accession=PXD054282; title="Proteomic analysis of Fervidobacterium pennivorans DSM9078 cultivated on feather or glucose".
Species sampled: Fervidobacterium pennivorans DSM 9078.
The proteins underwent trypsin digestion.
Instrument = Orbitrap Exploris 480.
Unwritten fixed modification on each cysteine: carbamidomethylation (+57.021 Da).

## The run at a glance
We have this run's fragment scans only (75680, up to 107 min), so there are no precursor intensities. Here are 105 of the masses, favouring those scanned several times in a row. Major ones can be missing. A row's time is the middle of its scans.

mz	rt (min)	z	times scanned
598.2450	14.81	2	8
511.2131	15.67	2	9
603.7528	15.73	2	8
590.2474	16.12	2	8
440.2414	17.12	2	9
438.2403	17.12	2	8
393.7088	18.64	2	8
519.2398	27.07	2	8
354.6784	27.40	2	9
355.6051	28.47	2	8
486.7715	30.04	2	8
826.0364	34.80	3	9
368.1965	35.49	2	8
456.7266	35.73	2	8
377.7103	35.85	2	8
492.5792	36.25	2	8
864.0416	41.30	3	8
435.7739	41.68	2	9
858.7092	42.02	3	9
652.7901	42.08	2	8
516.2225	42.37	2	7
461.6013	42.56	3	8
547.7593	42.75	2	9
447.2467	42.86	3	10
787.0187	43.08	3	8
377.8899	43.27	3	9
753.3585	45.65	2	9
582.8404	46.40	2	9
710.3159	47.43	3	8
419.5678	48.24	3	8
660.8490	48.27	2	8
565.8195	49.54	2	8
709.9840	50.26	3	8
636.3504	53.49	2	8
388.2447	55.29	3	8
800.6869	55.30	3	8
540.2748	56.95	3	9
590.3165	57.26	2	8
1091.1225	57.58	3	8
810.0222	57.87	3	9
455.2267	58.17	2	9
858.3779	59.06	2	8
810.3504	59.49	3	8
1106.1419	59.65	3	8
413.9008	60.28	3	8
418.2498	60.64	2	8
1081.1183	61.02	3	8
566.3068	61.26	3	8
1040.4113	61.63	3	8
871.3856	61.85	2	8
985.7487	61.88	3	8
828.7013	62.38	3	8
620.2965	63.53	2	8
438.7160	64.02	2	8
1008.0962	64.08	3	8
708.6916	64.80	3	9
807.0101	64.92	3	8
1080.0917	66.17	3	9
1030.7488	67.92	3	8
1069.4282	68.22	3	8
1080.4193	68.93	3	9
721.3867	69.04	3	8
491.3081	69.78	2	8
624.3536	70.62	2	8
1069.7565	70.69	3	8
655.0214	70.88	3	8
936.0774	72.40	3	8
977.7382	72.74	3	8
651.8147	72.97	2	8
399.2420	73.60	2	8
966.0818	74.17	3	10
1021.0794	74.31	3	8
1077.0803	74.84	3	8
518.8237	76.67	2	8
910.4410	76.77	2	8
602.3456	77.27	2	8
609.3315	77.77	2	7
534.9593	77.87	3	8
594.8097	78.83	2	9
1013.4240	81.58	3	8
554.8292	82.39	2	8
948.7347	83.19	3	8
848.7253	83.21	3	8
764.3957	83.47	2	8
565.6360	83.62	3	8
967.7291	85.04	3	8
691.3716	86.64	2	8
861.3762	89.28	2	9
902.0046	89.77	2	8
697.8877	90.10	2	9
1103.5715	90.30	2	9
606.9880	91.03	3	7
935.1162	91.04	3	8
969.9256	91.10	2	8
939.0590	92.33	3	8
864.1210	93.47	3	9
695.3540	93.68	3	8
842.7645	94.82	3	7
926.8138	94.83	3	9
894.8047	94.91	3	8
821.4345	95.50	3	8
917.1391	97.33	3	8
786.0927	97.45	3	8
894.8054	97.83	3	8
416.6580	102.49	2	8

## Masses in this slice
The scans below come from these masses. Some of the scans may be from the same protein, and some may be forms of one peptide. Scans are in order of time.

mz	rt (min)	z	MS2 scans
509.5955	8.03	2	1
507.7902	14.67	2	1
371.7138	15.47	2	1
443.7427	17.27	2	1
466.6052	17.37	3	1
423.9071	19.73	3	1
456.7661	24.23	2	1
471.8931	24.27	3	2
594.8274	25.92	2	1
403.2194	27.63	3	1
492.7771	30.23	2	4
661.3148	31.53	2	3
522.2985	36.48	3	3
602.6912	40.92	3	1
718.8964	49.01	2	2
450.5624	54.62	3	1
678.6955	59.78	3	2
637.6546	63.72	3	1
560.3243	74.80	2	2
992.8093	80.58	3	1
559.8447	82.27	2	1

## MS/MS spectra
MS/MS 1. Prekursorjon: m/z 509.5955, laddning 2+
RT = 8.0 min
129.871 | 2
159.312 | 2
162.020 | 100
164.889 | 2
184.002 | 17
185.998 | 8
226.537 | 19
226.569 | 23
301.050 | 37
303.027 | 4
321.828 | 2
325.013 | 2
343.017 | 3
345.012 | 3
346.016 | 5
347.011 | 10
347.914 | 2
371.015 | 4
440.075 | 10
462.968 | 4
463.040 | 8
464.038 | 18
Plausible peptides: not identified

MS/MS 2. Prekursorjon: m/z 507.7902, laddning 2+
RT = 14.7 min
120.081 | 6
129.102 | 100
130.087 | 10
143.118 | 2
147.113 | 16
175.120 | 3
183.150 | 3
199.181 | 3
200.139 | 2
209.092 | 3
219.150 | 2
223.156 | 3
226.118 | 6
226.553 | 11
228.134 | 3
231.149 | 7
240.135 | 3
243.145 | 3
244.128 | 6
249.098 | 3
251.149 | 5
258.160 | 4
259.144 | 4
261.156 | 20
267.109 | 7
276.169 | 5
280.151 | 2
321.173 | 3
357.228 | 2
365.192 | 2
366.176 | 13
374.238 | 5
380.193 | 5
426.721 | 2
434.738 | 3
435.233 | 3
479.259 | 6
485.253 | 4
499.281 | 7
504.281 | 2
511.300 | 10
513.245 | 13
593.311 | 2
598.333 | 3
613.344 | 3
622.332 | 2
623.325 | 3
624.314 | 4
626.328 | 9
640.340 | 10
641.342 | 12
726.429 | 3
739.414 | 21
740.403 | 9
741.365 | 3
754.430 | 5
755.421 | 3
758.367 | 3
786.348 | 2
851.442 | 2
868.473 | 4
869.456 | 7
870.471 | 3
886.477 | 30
Plausible peptides:
* KFVEHINK (confident)
From: Peptidase family protein (Ferpe_1345, H9UD29)
Fragment ions: 120.081 immonium F, 129.102 y_1-H2O, 130.087 y_1-NH3, 147.113 y_1, 200.139 int IN-CO, 223.156 int HI-CO, 228.134 int IN, 243.145 y_2-H2O, 244.128 y_2-NH3, 249.098 int EH-H2O, 251.149 int HI, 258.160 b_2-H2O, 259.144 b_2-NH3, 261.156 y_2, 267.109 int EH, 276.169 b_2, 321.173 b_5^2+, 357.228 b_3-H2O, 365.192 int HIN, 366.176 int VEH, 374.238 y_3, 380.193 int EHI, 434.738 b_7^2+, 435.233 y_7-NH3^2+, 479.259 int VEHI, 499.281 p-NH3^2+, 504.281 b_4, 511.300 y_4, 513.245 int FVEH, 613.344 a_5, 622.332 y_5-H2O, 623.325 b_5-H2O, 624.314 b_5-NH3, 640.340 y_5, 641.342 b_5, 726.429 a_6, 739.414 y_6, 754.430 b_6, 851.442 b_7-NH3, 868.473 b_7, 869.456 y_7-NH3, 886.477 y_7

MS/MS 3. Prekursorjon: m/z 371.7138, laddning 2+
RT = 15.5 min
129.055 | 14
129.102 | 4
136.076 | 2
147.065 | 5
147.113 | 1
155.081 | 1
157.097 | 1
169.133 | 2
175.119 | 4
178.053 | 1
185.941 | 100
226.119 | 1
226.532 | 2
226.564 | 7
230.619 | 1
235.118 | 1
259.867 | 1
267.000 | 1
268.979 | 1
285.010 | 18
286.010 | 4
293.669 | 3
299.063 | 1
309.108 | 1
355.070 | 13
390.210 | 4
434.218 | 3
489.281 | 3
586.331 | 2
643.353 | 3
Plausible peptides:
* VGPVTNR (probable)
From: Peptidase family protein (Ferpe_1345, H9UD29)
Fragment ions: 129.102 a_2, 157.097 b_2, 175.119 y_1, 293.669 y_5^2+, 390.210 y_3, 489.281 y_4, 586.331 y_5, 643.353 y_6

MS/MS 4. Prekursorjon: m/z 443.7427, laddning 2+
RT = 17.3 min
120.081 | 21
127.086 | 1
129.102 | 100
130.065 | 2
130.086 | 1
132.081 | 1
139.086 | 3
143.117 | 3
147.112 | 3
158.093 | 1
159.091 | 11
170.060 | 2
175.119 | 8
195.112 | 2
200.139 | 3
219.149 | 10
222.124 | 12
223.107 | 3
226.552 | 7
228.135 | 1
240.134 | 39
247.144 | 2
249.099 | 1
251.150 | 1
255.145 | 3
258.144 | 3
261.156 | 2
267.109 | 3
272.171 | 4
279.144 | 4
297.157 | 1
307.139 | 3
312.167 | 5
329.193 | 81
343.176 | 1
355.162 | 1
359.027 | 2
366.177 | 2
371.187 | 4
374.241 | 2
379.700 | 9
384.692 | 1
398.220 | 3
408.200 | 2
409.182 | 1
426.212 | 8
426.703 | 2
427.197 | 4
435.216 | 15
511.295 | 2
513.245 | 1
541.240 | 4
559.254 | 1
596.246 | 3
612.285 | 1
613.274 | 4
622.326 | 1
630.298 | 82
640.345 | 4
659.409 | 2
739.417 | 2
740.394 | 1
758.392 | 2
Compared with scan 2, this peptide measures about 128.10 Da lighter. Recurring here: scan 2's y_1, y_2, y_3, y_4, y_5 and y_6. Shifted by that mass: that scan's b_5 to 513.245 (b_4 here).
Plausible peptides:
* FVEHINK (probable)
From: Peptidase family protein (Ferpe_1345, H9UD29)
Fragment ions: 120.081 immonium F, 129.102 y_1-H2O, 130.086 y_1-NH3, 147.112 y_1, 219.149 a_2, 247.144 b_2, 261.156 y_2, 312.167 y_5-NH3^2+, 374.241 y_3, 511.295 y_4, 513.245 b_4, 622.326 y_5-H2O, 640.345 y_5, 739.417 y_6

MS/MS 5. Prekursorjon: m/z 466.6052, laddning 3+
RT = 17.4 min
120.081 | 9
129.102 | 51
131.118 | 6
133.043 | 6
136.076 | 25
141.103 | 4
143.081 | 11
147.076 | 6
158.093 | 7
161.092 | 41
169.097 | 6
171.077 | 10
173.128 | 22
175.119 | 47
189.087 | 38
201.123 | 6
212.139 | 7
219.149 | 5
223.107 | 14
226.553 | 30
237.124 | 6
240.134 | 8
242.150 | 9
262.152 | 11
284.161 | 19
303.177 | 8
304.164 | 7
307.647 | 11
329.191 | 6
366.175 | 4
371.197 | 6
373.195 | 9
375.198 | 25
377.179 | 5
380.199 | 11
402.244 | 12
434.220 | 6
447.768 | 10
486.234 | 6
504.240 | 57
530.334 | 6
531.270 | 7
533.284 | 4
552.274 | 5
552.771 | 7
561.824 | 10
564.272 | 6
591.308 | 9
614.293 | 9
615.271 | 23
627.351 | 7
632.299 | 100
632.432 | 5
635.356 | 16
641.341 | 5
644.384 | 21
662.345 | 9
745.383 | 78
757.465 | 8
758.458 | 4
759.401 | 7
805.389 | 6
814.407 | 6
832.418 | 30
Against scan 2, this peptide measures about 383.23 Da heavier. Shared peaks include that scan's b_5. Moved by the same mass: scan 2's y_1 to 530.334 (y_5 here), y_2 to 644.384 (y_6 here), y_3 to 757.465 (y_7 here).
Plausible peptides:
* KFVEHINKVAGR (confident)
From: Peptidase family protein (Ferpe_1345, H9UD29)
Fragment ions: 120.081 immonium F, 158.093 y_1-NH3, 175.119 y_1, 303.177 y_3, 402.244 y_4, 447.768 y_8^2+, 530.334 y_5, 561.824 y_10^2+, 627.351 y_6-NH3, 635.356 y_11^2+, 641.341 b_5, 644.384 y_6, 757.465 y_7
Probably mixed in: TSLQEAER (2+), giving 189.087 b_2, 304.164 y_2, 375.198 y_3, 504.240 y_4, 632.299 y_5, 745.383 y_6, 832.418 y_7

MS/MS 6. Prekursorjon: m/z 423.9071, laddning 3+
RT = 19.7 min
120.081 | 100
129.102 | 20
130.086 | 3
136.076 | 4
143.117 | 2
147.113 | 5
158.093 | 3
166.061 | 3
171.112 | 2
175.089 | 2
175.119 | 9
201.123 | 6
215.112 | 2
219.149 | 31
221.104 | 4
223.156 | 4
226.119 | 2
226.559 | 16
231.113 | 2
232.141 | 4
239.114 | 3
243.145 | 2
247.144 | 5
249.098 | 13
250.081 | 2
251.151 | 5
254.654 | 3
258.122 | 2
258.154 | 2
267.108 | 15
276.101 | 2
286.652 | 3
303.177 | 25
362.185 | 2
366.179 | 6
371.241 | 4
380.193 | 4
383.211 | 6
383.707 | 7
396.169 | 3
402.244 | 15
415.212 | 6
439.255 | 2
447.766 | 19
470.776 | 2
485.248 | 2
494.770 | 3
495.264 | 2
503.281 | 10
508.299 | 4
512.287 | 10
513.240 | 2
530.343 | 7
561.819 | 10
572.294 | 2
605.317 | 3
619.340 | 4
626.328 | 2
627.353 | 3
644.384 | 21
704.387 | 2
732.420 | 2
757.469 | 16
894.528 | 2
Compared with scan 5, this peptide measures about 128.09 Da lighter. Shared peaks include scan 5's y_1, y_3, y_4, y_5, y_6, y_7, y_8^2+ and y_10^2+. Shifted by that mass: scan 5's b_5 to 513.240 (b_4 here).
Plausible peptides:
* FVEHINKVAGR (confident)
From: Peptidase family protein (Ferpe_1345, H9UD29)
Fragment ions: 120.081 immonium F, 143.117 int VA-CO, 158.093 y_1-NH3, 171.112 int VA, 175.119 y_1, 215.112 y_2-NH3, 219.149 a_2, 223.156 int HI-CO, 232.141 y_2, 239.114 int EH-CO, 243.145 int NK, 247.144 b_2, 249.098 int EH-H2O, 251.151 int HI, 267.108 int EH, 303.177 y_3, 366.179 int VEH, 380.193 int EHI, 402.244 y_4, 439.255 y_8-NH3^2+, 447.766 y_8^2+, 485.248 a_4, 503.281 y_9-H2O^2+, 512.287 y_9^2+, 513.240 b_4, 530.343 y_5, 561.819 y_10^2+, 626.328 b_5, 627.353 y_6-NH3, 644.384 y_6, 757.469 y_7, 894.528 y_8

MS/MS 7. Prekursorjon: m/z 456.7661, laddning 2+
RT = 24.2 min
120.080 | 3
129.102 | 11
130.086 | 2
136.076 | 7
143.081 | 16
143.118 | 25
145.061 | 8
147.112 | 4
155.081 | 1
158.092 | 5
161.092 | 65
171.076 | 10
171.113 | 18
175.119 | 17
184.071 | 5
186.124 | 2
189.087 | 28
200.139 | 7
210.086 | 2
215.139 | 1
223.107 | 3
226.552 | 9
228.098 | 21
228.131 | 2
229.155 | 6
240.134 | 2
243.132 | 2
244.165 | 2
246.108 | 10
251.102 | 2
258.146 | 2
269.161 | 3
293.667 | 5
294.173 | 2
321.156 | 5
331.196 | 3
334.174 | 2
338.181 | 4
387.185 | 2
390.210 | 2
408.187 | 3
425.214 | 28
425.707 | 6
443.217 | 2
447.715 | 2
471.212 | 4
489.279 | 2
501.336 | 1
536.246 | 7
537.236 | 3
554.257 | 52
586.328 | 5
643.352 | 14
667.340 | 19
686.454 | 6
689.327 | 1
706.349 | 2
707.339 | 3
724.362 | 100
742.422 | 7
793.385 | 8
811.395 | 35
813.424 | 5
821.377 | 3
Against scan 3, this peptide measures about 170.10 Da heavier. The peaks in common include scan 3's y_1, y_3, y_4, y_5, y_5^2+ and y_6.
Plausible peptides:
* VAVGPVTNR (probable)
From: Peptidase family protein (Ferpe_1345, H9UD29)
Fragment ions: 143.118 a_2, 158.092 y_1-NH3, 171.113 b_2, 175.119 y_1, 293.667 y_5^2+, 390.210 y_3, 489.279 y_4, 586.328 y_5, 643.352 y_6, 742.422 y_7

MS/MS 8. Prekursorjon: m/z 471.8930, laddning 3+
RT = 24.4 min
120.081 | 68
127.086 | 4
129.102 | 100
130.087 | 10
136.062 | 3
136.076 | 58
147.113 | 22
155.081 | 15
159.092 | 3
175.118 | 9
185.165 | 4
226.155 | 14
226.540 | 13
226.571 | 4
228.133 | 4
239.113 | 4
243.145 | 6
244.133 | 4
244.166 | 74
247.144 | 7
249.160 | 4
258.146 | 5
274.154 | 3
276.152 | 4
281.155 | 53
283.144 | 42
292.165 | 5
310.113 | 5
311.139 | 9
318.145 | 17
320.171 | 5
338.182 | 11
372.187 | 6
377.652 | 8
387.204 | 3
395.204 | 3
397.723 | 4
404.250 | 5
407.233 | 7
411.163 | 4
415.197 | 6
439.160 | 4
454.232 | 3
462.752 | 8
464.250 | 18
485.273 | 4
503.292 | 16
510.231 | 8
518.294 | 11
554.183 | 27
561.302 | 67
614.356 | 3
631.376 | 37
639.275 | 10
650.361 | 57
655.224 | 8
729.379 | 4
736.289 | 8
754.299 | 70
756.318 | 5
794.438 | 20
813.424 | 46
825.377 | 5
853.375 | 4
Plausible peptides:
* VTHGDEDVPGYPK (confident)
From: Peptidase family protein (Ferpe_1345, H9UD29)
Fragment ions: 127.086 int PG-CO, 129.102 y_1-H2O, 130.087 y_1-NH3, 136.076 immonium Y, 147.113 y_1, 155.081 int PG, 226.155 y_2-H2O, 239.113 int TH, 244.166 y_2, 281.155 y_5^2+, 310.113 int HGD, 318.145 int PGY, 320.171 b_3-H2O, 338.182 b_3, 377.652 b_7^2+, 395.204 b_4, 407.233 y_3, 411.163 int THGD, 415.197 int PGYP, 439.160 int HGDE, 464.250 y_4, 510.231 b_5, 561.302 y_5, 639.275 b_6, 736.289 b_7-H2O, 754.299 b_7, 825.377 a_8, 853.375 b_8

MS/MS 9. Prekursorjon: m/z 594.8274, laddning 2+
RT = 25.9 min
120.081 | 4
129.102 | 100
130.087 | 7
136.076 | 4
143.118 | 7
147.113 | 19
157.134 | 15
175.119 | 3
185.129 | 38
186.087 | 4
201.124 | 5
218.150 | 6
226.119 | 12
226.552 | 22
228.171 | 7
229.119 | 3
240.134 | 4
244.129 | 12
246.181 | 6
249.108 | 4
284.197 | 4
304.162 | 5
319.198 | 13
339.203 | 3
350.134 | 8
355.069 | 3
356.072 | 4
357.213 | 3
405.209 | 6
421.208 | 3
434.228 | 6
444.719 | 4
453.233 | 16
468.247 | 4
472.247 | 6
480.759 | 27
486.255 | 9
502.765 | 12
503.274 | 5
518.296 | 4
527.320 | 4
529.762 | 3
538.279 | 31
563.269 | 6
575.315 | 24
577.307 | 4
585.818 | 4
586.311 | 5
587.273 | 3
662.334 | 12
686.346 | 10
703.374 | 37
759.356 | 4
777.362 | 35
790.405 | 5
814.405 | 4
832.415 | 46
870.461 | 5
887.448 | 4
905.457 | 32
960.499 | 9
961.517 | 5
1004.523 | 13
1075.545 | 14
Plausible peptides:
* IAVKDVEDTAK (confident)
From: Peptidase family protein (Ferpe_1345, H9UD29)
Fragment ions: 129.102 y_1-H2O, 130.087 y_1-NH3, 147.113 y_1, 157.134 a_2, 185.129 b_2, 201.124 y_2-NH3, 218.150 y_2, 228.171 int VK, 229.119 int VE, 244.129 int KD, 284.197 b_3, 319.198 y_3, 434.228 y_4, 444.719 y_8-NH3^2+, 453.233 y_8^2+, 486.255 b_9^2+, 502.765 y_9^2+, 527.320 b_5, 538.279 y_10^2+, 563.269 y_5, 585.818 p-H2O^2+, 586.311 p-NH3^2+, 662.334 y_6, 759.356 y_7-H2O, 777.362 y_7, 870.461 b_8, 887.448 y_8-H2O, 905.457 y_8, 1004.523 y_9

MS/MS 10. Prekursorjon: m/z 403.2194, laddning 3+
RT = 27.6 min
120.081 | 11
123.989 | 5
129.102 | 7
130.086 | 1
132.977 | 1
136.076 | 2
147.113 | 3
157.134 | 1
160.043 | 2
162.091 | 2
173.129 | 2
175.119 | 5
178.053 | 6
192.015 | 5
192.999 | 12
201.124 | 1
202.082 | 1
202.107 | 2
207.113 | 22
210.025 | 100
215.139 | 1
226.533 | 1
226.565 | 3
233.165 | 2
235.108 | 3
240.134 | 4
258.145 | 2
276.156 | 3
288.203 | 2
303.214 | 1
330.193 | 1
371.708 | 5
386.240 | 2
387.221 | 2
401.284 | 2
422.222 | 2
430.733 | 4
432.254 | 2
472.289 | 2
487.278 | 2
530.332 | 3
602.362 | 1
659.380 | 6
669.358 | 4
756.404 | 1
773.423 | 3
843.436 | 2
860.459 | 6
Plausible peptides:
* SFISNGGIERK (confident)
From: Methyl-accepting chemotaxis protein (Ferpe_1479, H9UDF5)
Fragment ions: 120.081 immonium F, 129.102 y_1-H2O, 130.086 y_1-NH3, 147.113 y_1, 207.113 a_2, 235.108 b_2, 303.214 y_2, 330.193 y_6^2+, 387.221 y_7^2+, 422.222 y_8-NH3^2+, 430.733 y_8^2+, 432.254 y_3, 487.278 y_9^2+, 602.362 y_5, 659.380 y_6, 756.404 y_7-NH3, 773.423 y_7, 843.436 y_8-NH3, 860.459 y_8

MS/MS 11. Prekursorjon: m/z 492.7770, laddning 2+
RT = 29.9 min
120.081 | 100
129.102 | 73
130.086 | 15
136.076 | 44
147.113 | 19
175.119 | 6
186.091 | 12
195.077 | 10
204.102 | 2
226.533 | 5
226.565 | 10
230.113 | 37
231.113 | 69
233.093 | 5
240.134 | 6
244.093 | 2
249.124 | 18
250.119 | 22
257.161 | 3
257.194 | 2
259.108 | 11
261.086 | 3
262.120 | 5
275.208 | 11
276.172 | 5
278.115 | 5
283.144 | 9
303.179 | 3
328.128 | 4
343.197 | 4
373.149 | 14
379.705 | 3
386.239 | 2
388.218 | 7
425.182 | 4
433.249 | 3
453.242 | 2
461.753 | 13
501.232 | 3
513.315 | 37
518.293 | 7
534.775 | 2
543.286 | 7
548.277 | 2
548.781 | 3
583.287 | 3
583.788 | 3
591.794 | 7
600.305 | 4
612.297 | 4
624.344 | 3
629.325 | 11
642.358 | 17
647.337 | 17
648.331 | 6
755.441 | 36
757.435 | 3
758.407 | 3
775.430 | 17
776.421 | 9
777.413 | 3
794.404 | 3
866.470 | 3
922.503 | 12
Plausible peptides:
* TQIEPIAGR (confident)
From: Peptidase family protein (Ferpe_1345, H9UD29)
Fragment ions: 175.119 y_1, 230.113 b_2, 257.161 y_5^2+, 303.179 y_3, 343.197 b_3, 433.249 y_8-H2O^2+, 513.315 y_5, 624.344 y_6-H2O, 642.358 y_6, 755.441 y_7, 866.470 y_8-NH3

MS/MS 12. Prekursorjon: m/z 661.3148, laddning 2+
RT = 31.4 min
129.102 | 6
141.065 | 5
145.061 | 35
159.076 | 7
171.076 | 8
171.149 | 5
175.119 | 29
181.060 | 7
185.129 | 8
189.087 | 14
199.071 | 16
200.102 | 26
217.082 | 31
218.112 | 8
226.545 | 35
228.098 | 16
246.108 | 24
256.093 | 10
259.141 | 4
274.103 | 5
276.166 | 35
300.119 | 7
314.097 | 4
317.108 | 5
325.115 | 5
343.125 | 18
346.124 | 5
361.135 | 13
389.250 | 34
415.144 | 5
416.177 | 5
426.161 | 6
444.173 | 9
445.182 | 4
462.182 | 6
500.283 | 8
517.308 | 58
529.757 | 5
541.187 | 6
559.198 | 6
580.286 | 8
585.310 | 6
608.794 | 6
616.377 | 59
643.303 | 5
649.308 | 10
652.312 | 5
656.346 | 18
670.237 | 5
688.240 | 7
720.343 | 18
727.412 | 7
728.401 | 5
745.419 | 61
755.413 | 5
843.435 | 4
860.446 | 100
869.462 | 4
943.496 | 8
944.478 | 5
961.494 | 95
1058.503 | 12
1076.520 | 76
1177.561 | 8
Plausible peptides:
* SGTDTDEVQLTR (confident)
From: Peptidase family protein (Ferpe_1345, H9UD29)
Fragment ions: 141.065 int GT-H2O, 145.061 b_2, 159.076 int GT, 175.119 y_1, 189.087 int TD-CO, 199.071 int TD-H2O, 217.082 int TD, 218.112 a_3, 228.098 b_3-H2O, 246.108 b_3, 256.093 int GTD-H2O, 259.141 y_2-NH3, 274.103 int GTD, 276.166 y_2, 343.125 b_4-H2O, 346.124 int TDE, 361.135 b_4, 389.250 y_3, 444.173 b_5-H2O, 462.182 b_5, 500.283 y_4-NH3, 517.308 y_4, 529.757 y_9-H2O^2+, 559.198 b_6-H2O, 580.286 y_10-H2O^2+, 608.794 y_11-H2O^2+, 616.377 y_5, 652.312 p-H2O^2+, 688.240 b_7-H2O, 727.412 y_6-H2O, 745.419 y_6, 860.446 y_7, 961.494 y_8, 1058.503 y_9-H2O, 1076.520 y_9, 1177.561 y_10

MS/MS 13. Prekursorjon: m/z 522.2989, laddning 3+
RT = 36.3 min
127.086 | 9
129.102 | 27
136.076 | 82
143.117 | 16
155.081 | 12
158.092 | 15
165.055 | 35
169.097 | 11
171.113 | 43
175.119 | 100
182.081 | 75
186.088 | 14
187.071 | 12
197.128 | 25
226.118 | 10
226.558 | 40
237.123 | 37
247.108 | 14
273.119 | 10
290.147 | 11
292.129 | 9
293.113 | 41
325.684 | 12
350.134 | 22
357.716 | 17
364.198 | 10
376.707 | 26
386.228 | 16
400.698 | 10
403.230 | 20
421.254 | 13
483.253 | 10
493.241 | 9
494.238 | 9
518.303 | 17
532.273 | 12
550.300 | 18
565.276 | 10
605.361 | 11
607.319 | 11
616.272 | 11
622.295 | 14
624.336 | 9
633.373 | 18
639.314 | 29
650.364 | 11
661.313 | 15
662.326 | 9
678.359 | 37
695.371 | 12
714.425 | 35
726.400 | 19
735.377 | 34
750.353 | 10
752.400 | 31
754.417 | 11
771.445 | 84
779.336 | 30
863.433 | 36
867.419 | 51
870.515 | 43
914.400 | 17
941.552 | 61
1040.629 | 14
Plausible peptides:
* IGEGPAVAVGPVTNRK (confident)
From: Peptidase family protein (Ferpe_1345, H9UD29)
Fragment ions: 129.102 y_1-H2O, 143.117 a_2, 171.113 b_2, 226.118 int GPA, 357.716 y_6^2+, 386.228 y_7^2+, 518.303 y_4, 624.336 b_7, 633.373 y_13^2+, 695.371 b_8, 714.425 y_6, 726.400 y_15^2+, 754.417 y_7-NH3, 771.445 y_7, 870.515 y_8, 941.552 y_9, 1040.629 y_10

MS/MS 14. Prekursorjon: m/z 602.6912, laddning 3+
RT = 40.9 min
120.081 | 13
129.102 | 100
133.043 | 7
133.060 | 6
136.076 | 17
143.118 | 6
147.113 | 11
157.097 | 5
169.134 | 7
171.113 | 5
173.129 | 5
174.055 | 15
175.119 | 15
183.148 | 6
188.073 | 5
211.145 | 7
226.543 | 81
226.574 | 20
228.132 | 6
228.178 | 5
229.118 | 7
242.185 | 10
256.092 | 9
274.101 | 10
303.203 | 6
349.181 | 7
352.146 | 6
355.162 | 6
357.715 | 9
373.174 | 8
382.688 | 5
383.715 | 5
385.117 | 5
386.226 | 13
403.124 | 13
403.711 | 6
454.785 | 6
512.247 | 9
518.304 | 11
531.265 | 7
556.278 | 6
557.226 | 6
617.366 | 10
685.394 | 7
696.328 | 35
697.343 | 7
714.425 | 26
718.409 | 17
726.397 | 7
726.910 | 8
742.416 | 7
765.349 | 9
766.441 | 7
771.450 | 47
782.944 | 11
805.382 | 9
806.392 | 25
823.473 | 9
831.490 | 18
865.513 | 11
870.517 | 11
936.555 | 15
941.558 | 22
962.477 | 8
Compared with scan 13, this peptide measures about 241.18 Da heavier. Recurring here: scan 13's y_4, y_6, y_6^2+, y_7, y_7^2+, y_8, y_9 and y_15^2+. Shifted by that mass: scan 13's b_7 to 865.513 (b_9 here), b_8 to 936.555 (b_10 here).
Plausible peptides:
* IKIGEGPAVAVGPVTNRK (confident)
From: Peptidase family protein (Ferpe_1345, H9UD29)
Fragment ions: 129.102 y_1-H2O, 147.113 y_1, 169.134 b_3-H2O^2+, 228.132 int AVG, 242.185 b_2, 355.162 int EGPA, 357.715 y_6^2+, 386.226 y_7^2+, 518.304 y_4, 617.366 y_5, 714.425 y_6, 726.397 y_15^2+, 766.441 b_8, 771.450 y_7, 782.944 y_16^2+, 865.513 b_9, 870.517 y_8, 936.555 b_10, 941.558 y_9
Probably mixed in: GDTVITTGGVVGK (2+), giving 274.101 b_3, 303.203 y_3, 373.174 b_4, 718.409 y_8, 831.490 y_9

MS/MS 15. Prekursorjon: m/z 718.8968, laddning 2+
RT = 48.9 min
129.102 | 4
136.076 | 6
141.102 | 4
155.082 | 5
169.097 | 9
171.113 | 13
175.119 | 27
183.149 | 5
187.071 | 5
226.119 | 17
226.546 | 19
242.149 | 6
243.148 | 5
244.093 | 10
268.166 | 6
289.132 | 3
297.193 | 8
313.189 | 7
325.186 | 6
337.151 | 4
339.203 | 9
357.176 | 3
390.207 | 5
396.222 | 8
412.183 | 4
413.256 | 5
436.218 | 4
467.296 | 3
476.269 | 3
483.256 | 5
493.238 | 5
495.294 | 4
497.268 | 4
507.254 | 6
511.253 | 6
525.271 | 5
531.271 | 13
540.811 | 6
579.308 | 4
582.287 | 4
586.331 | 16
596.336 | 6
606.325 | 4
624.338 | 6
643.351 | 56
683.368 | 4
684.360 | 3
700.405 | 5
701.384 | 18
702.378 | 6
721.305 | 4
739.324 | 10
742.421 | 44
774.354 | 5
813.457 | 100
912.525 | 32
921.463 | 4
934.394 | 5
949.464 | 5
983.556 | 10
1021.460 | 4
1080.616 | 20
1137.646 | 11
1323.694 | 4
Against scan 13, the neutral mass is about 128.10 Da lighter. The peaks in common include that scan's b_2 and b_7. Shifted by that mass: scan 13's y_4 to 390.207 (y_3 here), y_6 to 586.331 (y_5 here), y_7 to 643.351 (y_6 here), y_8 to 742.421 (y_7 here), y_9 to 813.457 (y_8 here).
Plausible peptides:
* IGEGPAVAVGPVTNR (confident)
From: Peptidase family protein (Ferpe_1345, H9UD29)
Fragment ions: 141.102 int PA-CO, 155.082 int GP, 169.097 int PA, 171.113 b_2, 175.119 y_1, 187.071 int GE, 226.119 int GPA, 242.149 int AVA, 244.093 int GEG, 268.166 int PAV, 325.186 int GPAV, 339.203 int PAVA, 357.176 b_4, 390.207 y_3, 436.218 b_5-H2O, 495.294 int PAVAVG, 507.254 b_6-H2O, 525.271 b_6, 540.811 y_11^2+, 586.331 y_5, 606.325 b_7-H2O, 624.338 b_7, 643.351 y_6, 742.421 y_7, 813.457 y_8, 912.525 y_9, 983.556 y_10, 1080.616 y_11, 1137.646 y_12, 1323.694 y_14

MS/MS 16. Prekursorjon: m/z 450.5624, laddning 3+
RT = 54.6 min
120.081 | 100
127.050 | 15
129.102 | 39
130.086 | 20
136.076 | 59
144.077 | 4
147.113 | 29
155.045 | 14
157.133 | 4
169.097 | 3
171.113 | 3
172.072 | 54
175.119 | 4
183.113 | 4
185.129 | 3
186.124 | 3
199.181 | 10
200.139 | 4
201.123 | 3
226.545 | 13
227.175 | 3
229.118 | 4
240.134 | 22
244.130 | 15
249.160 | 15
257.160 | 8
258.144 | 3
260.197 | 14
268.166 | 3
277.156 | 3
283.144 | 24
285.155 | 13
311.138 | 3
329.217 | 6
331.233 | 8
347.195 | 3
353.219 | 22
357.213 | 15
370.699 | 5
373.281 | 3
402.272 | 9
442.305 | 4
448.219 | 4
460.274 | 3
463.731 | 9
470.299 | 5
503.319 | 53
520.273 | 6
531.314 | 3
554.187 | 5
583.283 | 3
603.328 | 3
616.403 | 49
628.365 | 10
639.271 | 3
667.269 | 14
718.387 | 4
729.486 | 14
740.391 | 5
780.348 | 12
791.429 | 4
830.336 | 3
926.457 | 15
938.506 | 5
Plausible peptides:
* FYIGEHDDIIK (confident)
From: Methyl-accepting chemotaxis protein (Ferpe_1479, H9UDF5)
Fragment ions: 120.081 immonium F, 129.102 y_1-H2O, 130.086 y_1-NH3, 136.076 immonium Y, 147.113 y_1, 260.197 y_2, 283.144 a_2, 311.138 b_2, 370.699 y_6^2+, 373.281 y_3, 463.731 y_8^2+, 470.299 y_4-H2O, 520.273 y_9^2+, 603.328 y_5, 740.391 y_6, 926.457 y_8

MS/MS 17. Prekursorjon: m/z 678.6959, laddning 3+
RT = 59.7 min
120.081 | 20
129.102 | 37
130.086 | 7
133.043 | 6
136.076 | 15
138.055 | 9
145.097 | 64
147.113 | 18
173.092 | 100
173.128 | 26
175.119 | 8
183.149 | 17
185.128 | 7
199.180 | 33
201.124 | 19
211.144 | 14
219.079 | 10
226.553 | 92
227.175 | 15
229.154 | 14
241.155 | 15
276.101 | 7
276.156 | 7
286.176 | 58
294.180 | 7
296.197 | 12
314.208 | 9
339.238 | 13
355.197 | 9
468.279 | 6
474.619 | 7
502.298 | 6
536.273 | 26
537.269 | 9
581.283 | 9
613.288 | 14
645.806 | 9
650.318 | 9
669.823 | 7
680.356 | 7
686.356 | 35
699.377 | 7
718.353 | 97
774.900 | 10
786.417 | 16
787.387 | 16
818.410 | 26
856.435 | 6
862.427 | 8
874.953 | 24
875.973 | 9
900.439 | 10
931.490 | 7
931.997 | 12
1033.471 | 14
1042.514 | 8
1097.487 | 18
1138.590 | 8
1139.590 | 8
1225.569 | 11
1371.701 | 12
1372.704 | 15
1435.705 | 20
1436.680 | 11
Plausible peptides:
* TALISIPLKYM[Oxidation]HNPYEK (confident)
From: Peptidase family protein (Ferpe_1345, H9UD29)
Fragment ions: 129.102 y_1-H2O, 130.086 y_1-NH3, 136.076 immonium Y, 145.097 a_2, 147.113 y_1, 173.092 b_2, 173.128 int IS-CO, 183.149 int IP-CO, 185.128 int AL, 199.180 int LI-CO, 201.124 int IS, 211.144 int IP, 227.175 int LI, 276.156 y_2, 286.176 b_3, 296.197 int LIS-H2O, 314.208 int LIS, 339.238 int PLK, 468.279 b_5-H2O, 536.273 y_4, 613.288 y_9^2+, 650.318 y_5, 669.823 y_10^2+, 686.356 y_11-CH4SO^2+, 718.353 y_11^2+, 774.900 y_12^2+, 786.417 y_13-CH4SO^2+, 787.387 y_6, 818.410 y_13^2+, 874.953 y_14^2+, 931.490 y_15^2+, 931.997 y_15^2+ iso1, 1033.471 y_8-CH4SO, 1097.487 y_8, 1225.569 y_9, 1371.701 y_11-CH4SO, 1372.704 y_11-CH4SO iso1, 1435.705 y_11

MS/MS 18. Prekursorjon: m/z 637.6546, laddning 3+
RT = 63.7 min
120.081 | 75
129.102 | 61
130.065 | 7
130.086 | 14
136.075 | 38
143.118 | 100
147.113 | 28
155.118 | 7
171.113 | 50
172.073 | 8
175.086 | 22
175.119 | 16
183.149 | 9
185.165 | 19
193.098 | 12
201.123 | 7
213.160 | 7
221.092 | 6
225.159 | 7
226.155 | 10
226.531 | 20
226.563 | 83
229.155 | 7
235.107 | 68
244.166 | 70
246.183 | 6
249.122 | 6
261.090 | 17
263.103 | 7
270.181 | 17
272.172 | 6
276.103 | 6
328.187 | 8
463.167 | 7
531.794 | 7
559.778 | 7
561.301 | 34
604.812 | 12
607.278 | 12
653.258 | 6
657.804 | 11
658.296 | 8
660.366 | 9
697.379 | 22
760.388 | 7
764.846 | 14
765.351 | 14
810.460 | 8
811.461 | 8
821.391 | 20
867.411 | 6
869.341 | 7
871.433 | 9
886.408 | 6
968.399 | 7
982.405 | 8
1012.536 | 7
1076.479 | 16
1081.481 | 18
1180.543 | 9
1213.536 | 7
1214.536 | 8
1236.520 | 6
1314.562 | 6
Compared with scan 8, this peptide measures about 497.28 Da heavier. The peaks in common include scan 8's y_1, y_2 and y_5.
Plausible peptides:
* GIVIDVTHGDEDVPGYPK (confident)
From: Peptidase family protein (Ferpe_1345, H9UD29)
Fragment ions: 129.102 y_1-H2O, 130.086 y_1-NH3, 136.075 immonium Y, 143.118 a_2, 147.113 y_1, 171.113 b_2, 226.155 y_2-H2O, 244.166 y_2, 270.181 b_3, 328.187 int VID, 559.778 b_11-H2O^2+, 561.301 y_5, 607.278 y_11^2+, 657.804 y_12^2+, 660.366 y_6, 764.846 y_14^2+, 765.351 y_14^2+ iso1, 821.391 y_15^2+, 1076.479 y_10, 1213.536 y_11, 1214.536 y_11 iso1

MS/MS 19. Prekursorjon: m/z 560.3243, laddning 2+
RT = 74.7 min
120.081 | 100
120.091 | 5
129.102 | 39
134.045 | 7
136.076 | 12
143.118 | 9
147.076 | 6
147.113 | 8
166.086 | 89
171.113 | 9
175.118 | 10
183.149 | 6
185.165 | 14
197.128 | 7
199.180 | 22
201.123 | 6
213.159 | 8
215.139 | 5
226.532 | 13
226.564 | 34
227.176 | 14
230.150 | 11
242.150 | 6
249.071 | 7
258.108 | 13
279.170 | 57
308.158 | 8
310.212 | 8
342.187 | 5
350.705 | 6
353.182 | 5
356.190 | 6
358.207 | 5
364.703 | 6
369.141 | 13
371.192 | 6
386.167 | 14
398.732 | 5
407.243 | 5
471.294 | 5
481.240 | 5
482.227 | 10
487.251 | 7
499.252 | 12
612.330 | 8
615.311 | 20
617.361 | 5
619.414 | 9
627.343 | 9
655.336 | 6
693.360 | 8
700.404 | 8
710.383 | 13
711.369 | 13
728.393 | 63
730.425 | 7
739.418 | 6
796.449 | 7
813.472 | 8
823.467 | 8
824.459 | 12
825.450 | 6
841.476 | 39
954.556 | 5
Plausible peptides:
* TKQEQLILF (confident)
From: Methyl-accepting chemotaxis protein (Ferpe_1479, H9UDF5)
Fragment ions: 120.081 immonium F, 166.086 y_1, 199.180 int LI-CO, 227.176 int LI, 230.150 b_2, 242.150 int QL, 258.108 int QE, 279.170 y_2, 308.158 b_5^2+, 353.182 int EQL-H2O, 356.190 b_6-NH3^2+, 358.207 b_3, 364.703 b_6^2+, 371.192 int EQL, 386.167 int QEQ, 487.251 b_4, 499.252 int QEQL, 615.311 b_5, 710.383 b_6-H2O, 711.369 b_6-NH3, 728.393 b_6, 823.467 b_7-H2O, 841.476 b_7, 954.556 b_8

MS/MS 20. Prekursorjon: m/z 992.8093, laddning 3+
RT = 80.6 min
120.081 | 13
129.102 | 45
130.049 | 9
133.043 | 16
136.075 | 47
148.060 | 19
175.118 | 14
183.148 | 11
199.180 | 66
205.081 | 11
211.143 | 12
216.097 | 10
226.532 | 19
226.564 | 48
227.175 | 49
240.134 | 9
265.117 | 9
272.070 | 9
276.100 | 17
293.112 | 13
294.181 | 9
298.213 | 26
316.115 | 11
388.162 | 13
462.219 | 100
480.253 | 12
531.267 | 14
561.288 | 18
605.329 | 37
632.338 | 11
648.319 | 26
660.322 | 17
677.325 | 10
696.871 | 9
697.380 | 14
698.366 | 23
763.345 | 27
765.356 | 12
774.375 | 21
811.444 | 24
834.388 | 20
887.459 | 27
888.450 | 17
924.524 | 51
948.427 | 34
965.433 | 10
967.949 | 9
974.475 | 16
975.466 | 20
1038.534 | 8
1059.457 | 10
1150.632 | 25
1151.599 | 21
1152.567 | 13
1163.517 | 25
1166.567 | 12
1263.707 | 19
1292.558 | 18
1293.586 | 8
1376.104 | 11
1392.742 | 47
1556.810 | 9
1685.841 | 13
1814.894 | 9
Plausible peptides:
* LLAFSAAHLPEIEYEESQNADSVKEGE (confident)
From: Peptidase family protein (Ferpe_1345, H9UD29)
Fragment ions: 120.081 immonium F, 130.049 y_1-H2O, 136.075 immonium Y, 148.060 y_1, 183.148 int LP-CO, 199.180 a_2, 205.081 y_2, 211.143 int LP, 216.097 int SQ, 227.175 b_2, 265.117 int EY-CO, 293.112 int EY, 298.213 b_3, 316.115 y_3-H2O, 462.219 y_4, 561.288 y_5, 648.319 y_6, 696.871 b_13^2+, 763.345 y_7, 811.444 b_8, 834.388 y_8, 924.524 b_9, 948.427 y_9, 1059.457 y_10-NH3, 1150.632 b_11, 1163.517 y_11, 1263.707 b_12, 1292.558 y_12, 1392.742 b_13

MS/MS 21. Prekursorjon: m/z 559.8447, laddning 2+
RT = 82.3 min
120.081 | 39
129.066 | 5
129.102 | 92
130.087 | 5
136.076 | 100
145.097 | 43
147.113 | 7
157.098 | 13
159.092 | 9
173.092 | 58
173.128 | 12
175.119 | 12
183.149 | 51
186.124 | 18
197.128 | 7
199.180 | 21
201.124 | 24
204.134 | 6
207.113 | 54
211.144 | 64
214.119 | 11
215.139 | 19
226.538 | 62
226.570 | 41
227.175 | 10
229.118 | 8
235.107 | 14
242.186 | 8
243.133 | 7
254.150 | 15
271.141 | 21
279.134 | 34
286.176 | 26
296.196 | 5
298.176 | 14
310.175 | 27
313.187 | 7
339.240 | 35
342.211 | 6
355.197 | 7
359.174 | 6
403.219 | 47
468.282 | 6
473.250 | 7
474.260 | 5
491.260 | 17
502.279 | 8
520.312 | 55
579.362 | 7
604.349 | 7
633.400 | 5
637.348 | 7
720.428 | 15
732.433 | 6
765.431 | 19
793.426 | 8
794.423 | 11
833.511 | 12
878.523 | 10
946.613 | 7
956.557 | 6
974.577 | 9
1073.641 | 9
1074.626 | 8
Against scan 17, the neutral mass is about 915.39 Da lighter. Shared peaks include that scan's b_2 and b_3. Moved by the same mass: scan 17's y_9 to 310.175 (y_2 here), y_11 to 520.312 (y_4 here).
Plausible peptides:
* TALISIPLKY (confident)
From: Peptidase family protein (Ferpe_1345, H9UD29)
Fragment ions: 136.076 immonium Y, 145.097 a_2, 173.092 b_2, 286.176 b_3, 298.176 int SIP, 310.175 y_2, 339.240 int PLK, 468.282 b_5-H2O, 520.312 y_4, 633.400 y_5, 720.428 y_6, 833.511 y_7

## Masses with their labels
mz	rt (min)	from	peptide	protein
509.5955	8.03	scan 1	unknown	-
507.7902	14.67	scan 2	KFVEHINK	Peptidase family protein (H9UD29)
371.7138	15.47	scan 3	VGPVTNR	Peptidase family protein (H9UD29)
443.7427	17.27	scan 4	FVEHINK	Peptidase family protein (H9UD29)
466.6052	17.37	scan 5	KFVEHINKVAGR	Peptidase family protein (H9UD29)
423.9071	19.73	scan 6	FVEHINKVAGR	Peptidase family protein (H9UD29)
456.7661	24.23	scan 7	VAVGPVTNR	Peptidase family protein (H9UD29)
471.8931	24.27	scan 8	VTHGDEDVPGYPK	Peptidase family protein (H9UD29)
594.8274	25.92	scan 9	IAVKDVEDTAK	Peptidase family protein (H9UD29)
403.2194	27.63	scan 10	SFISNGGIERK	Methyl-accepting chemotaxis protein (H9UDF5)
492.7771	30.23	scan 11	TQIEPIAGR	Peptidase family protein (H9UD29)
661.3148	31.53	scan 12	SGTDTDEVQLTR	Peptidase family protein (H9UD29)
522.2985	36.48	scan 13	IGEGPAVAVGPVTNRK	Peptidase family protein (H9UD29)
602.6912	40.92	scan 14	IKIGEGPAVAVGPVTNRK	Peptidase family protein (H9UD29)
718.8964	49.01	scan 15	IGEGPAVAVGPVTNR	Peptidase family protein (H9UD29)
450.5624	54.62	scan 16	FYIGEHDDIIK	Methyl-accepting chemotaxis protein (H9UDF5)
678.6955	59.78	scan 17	TALISIPLKYM[Oxidation]HNPYEK	Peptidase family protein (H9UD29)
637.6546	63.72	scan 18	GIVIDVTHGDEDVPGYPK	Peptidase family protein (H9UD29)
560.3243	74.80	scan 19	TKQEQLILF	Methyl-accepting chemotaxis protein (H9UDF5)
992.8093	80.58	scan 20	LLAFSAAHLPEIEYEESQNADSVKEGE	Peptidase family protein (H9UD29)
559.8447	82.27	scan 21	TALISIPLKY	Peptidase family protein (H9UD29)

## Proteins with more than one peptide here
- Scans 2, 3, 4, 5, 6, 7, 8, 9, 11, 12, 13, 14, 15, 17, 18, 20 and 21: 17 peptides of Peptidase family protein (Ferpe_1345, H9UD29). These scans cover residues 228-274, 279-299 and 304-358 of its 358 residues.
- Scans 10, 16 and 19: 3 peptides of Methyl-accepting chemotaxis protein (Ferpe_1479, H9UDF5). These scans cover residues 129-150 and 299-307 of its 674 residues.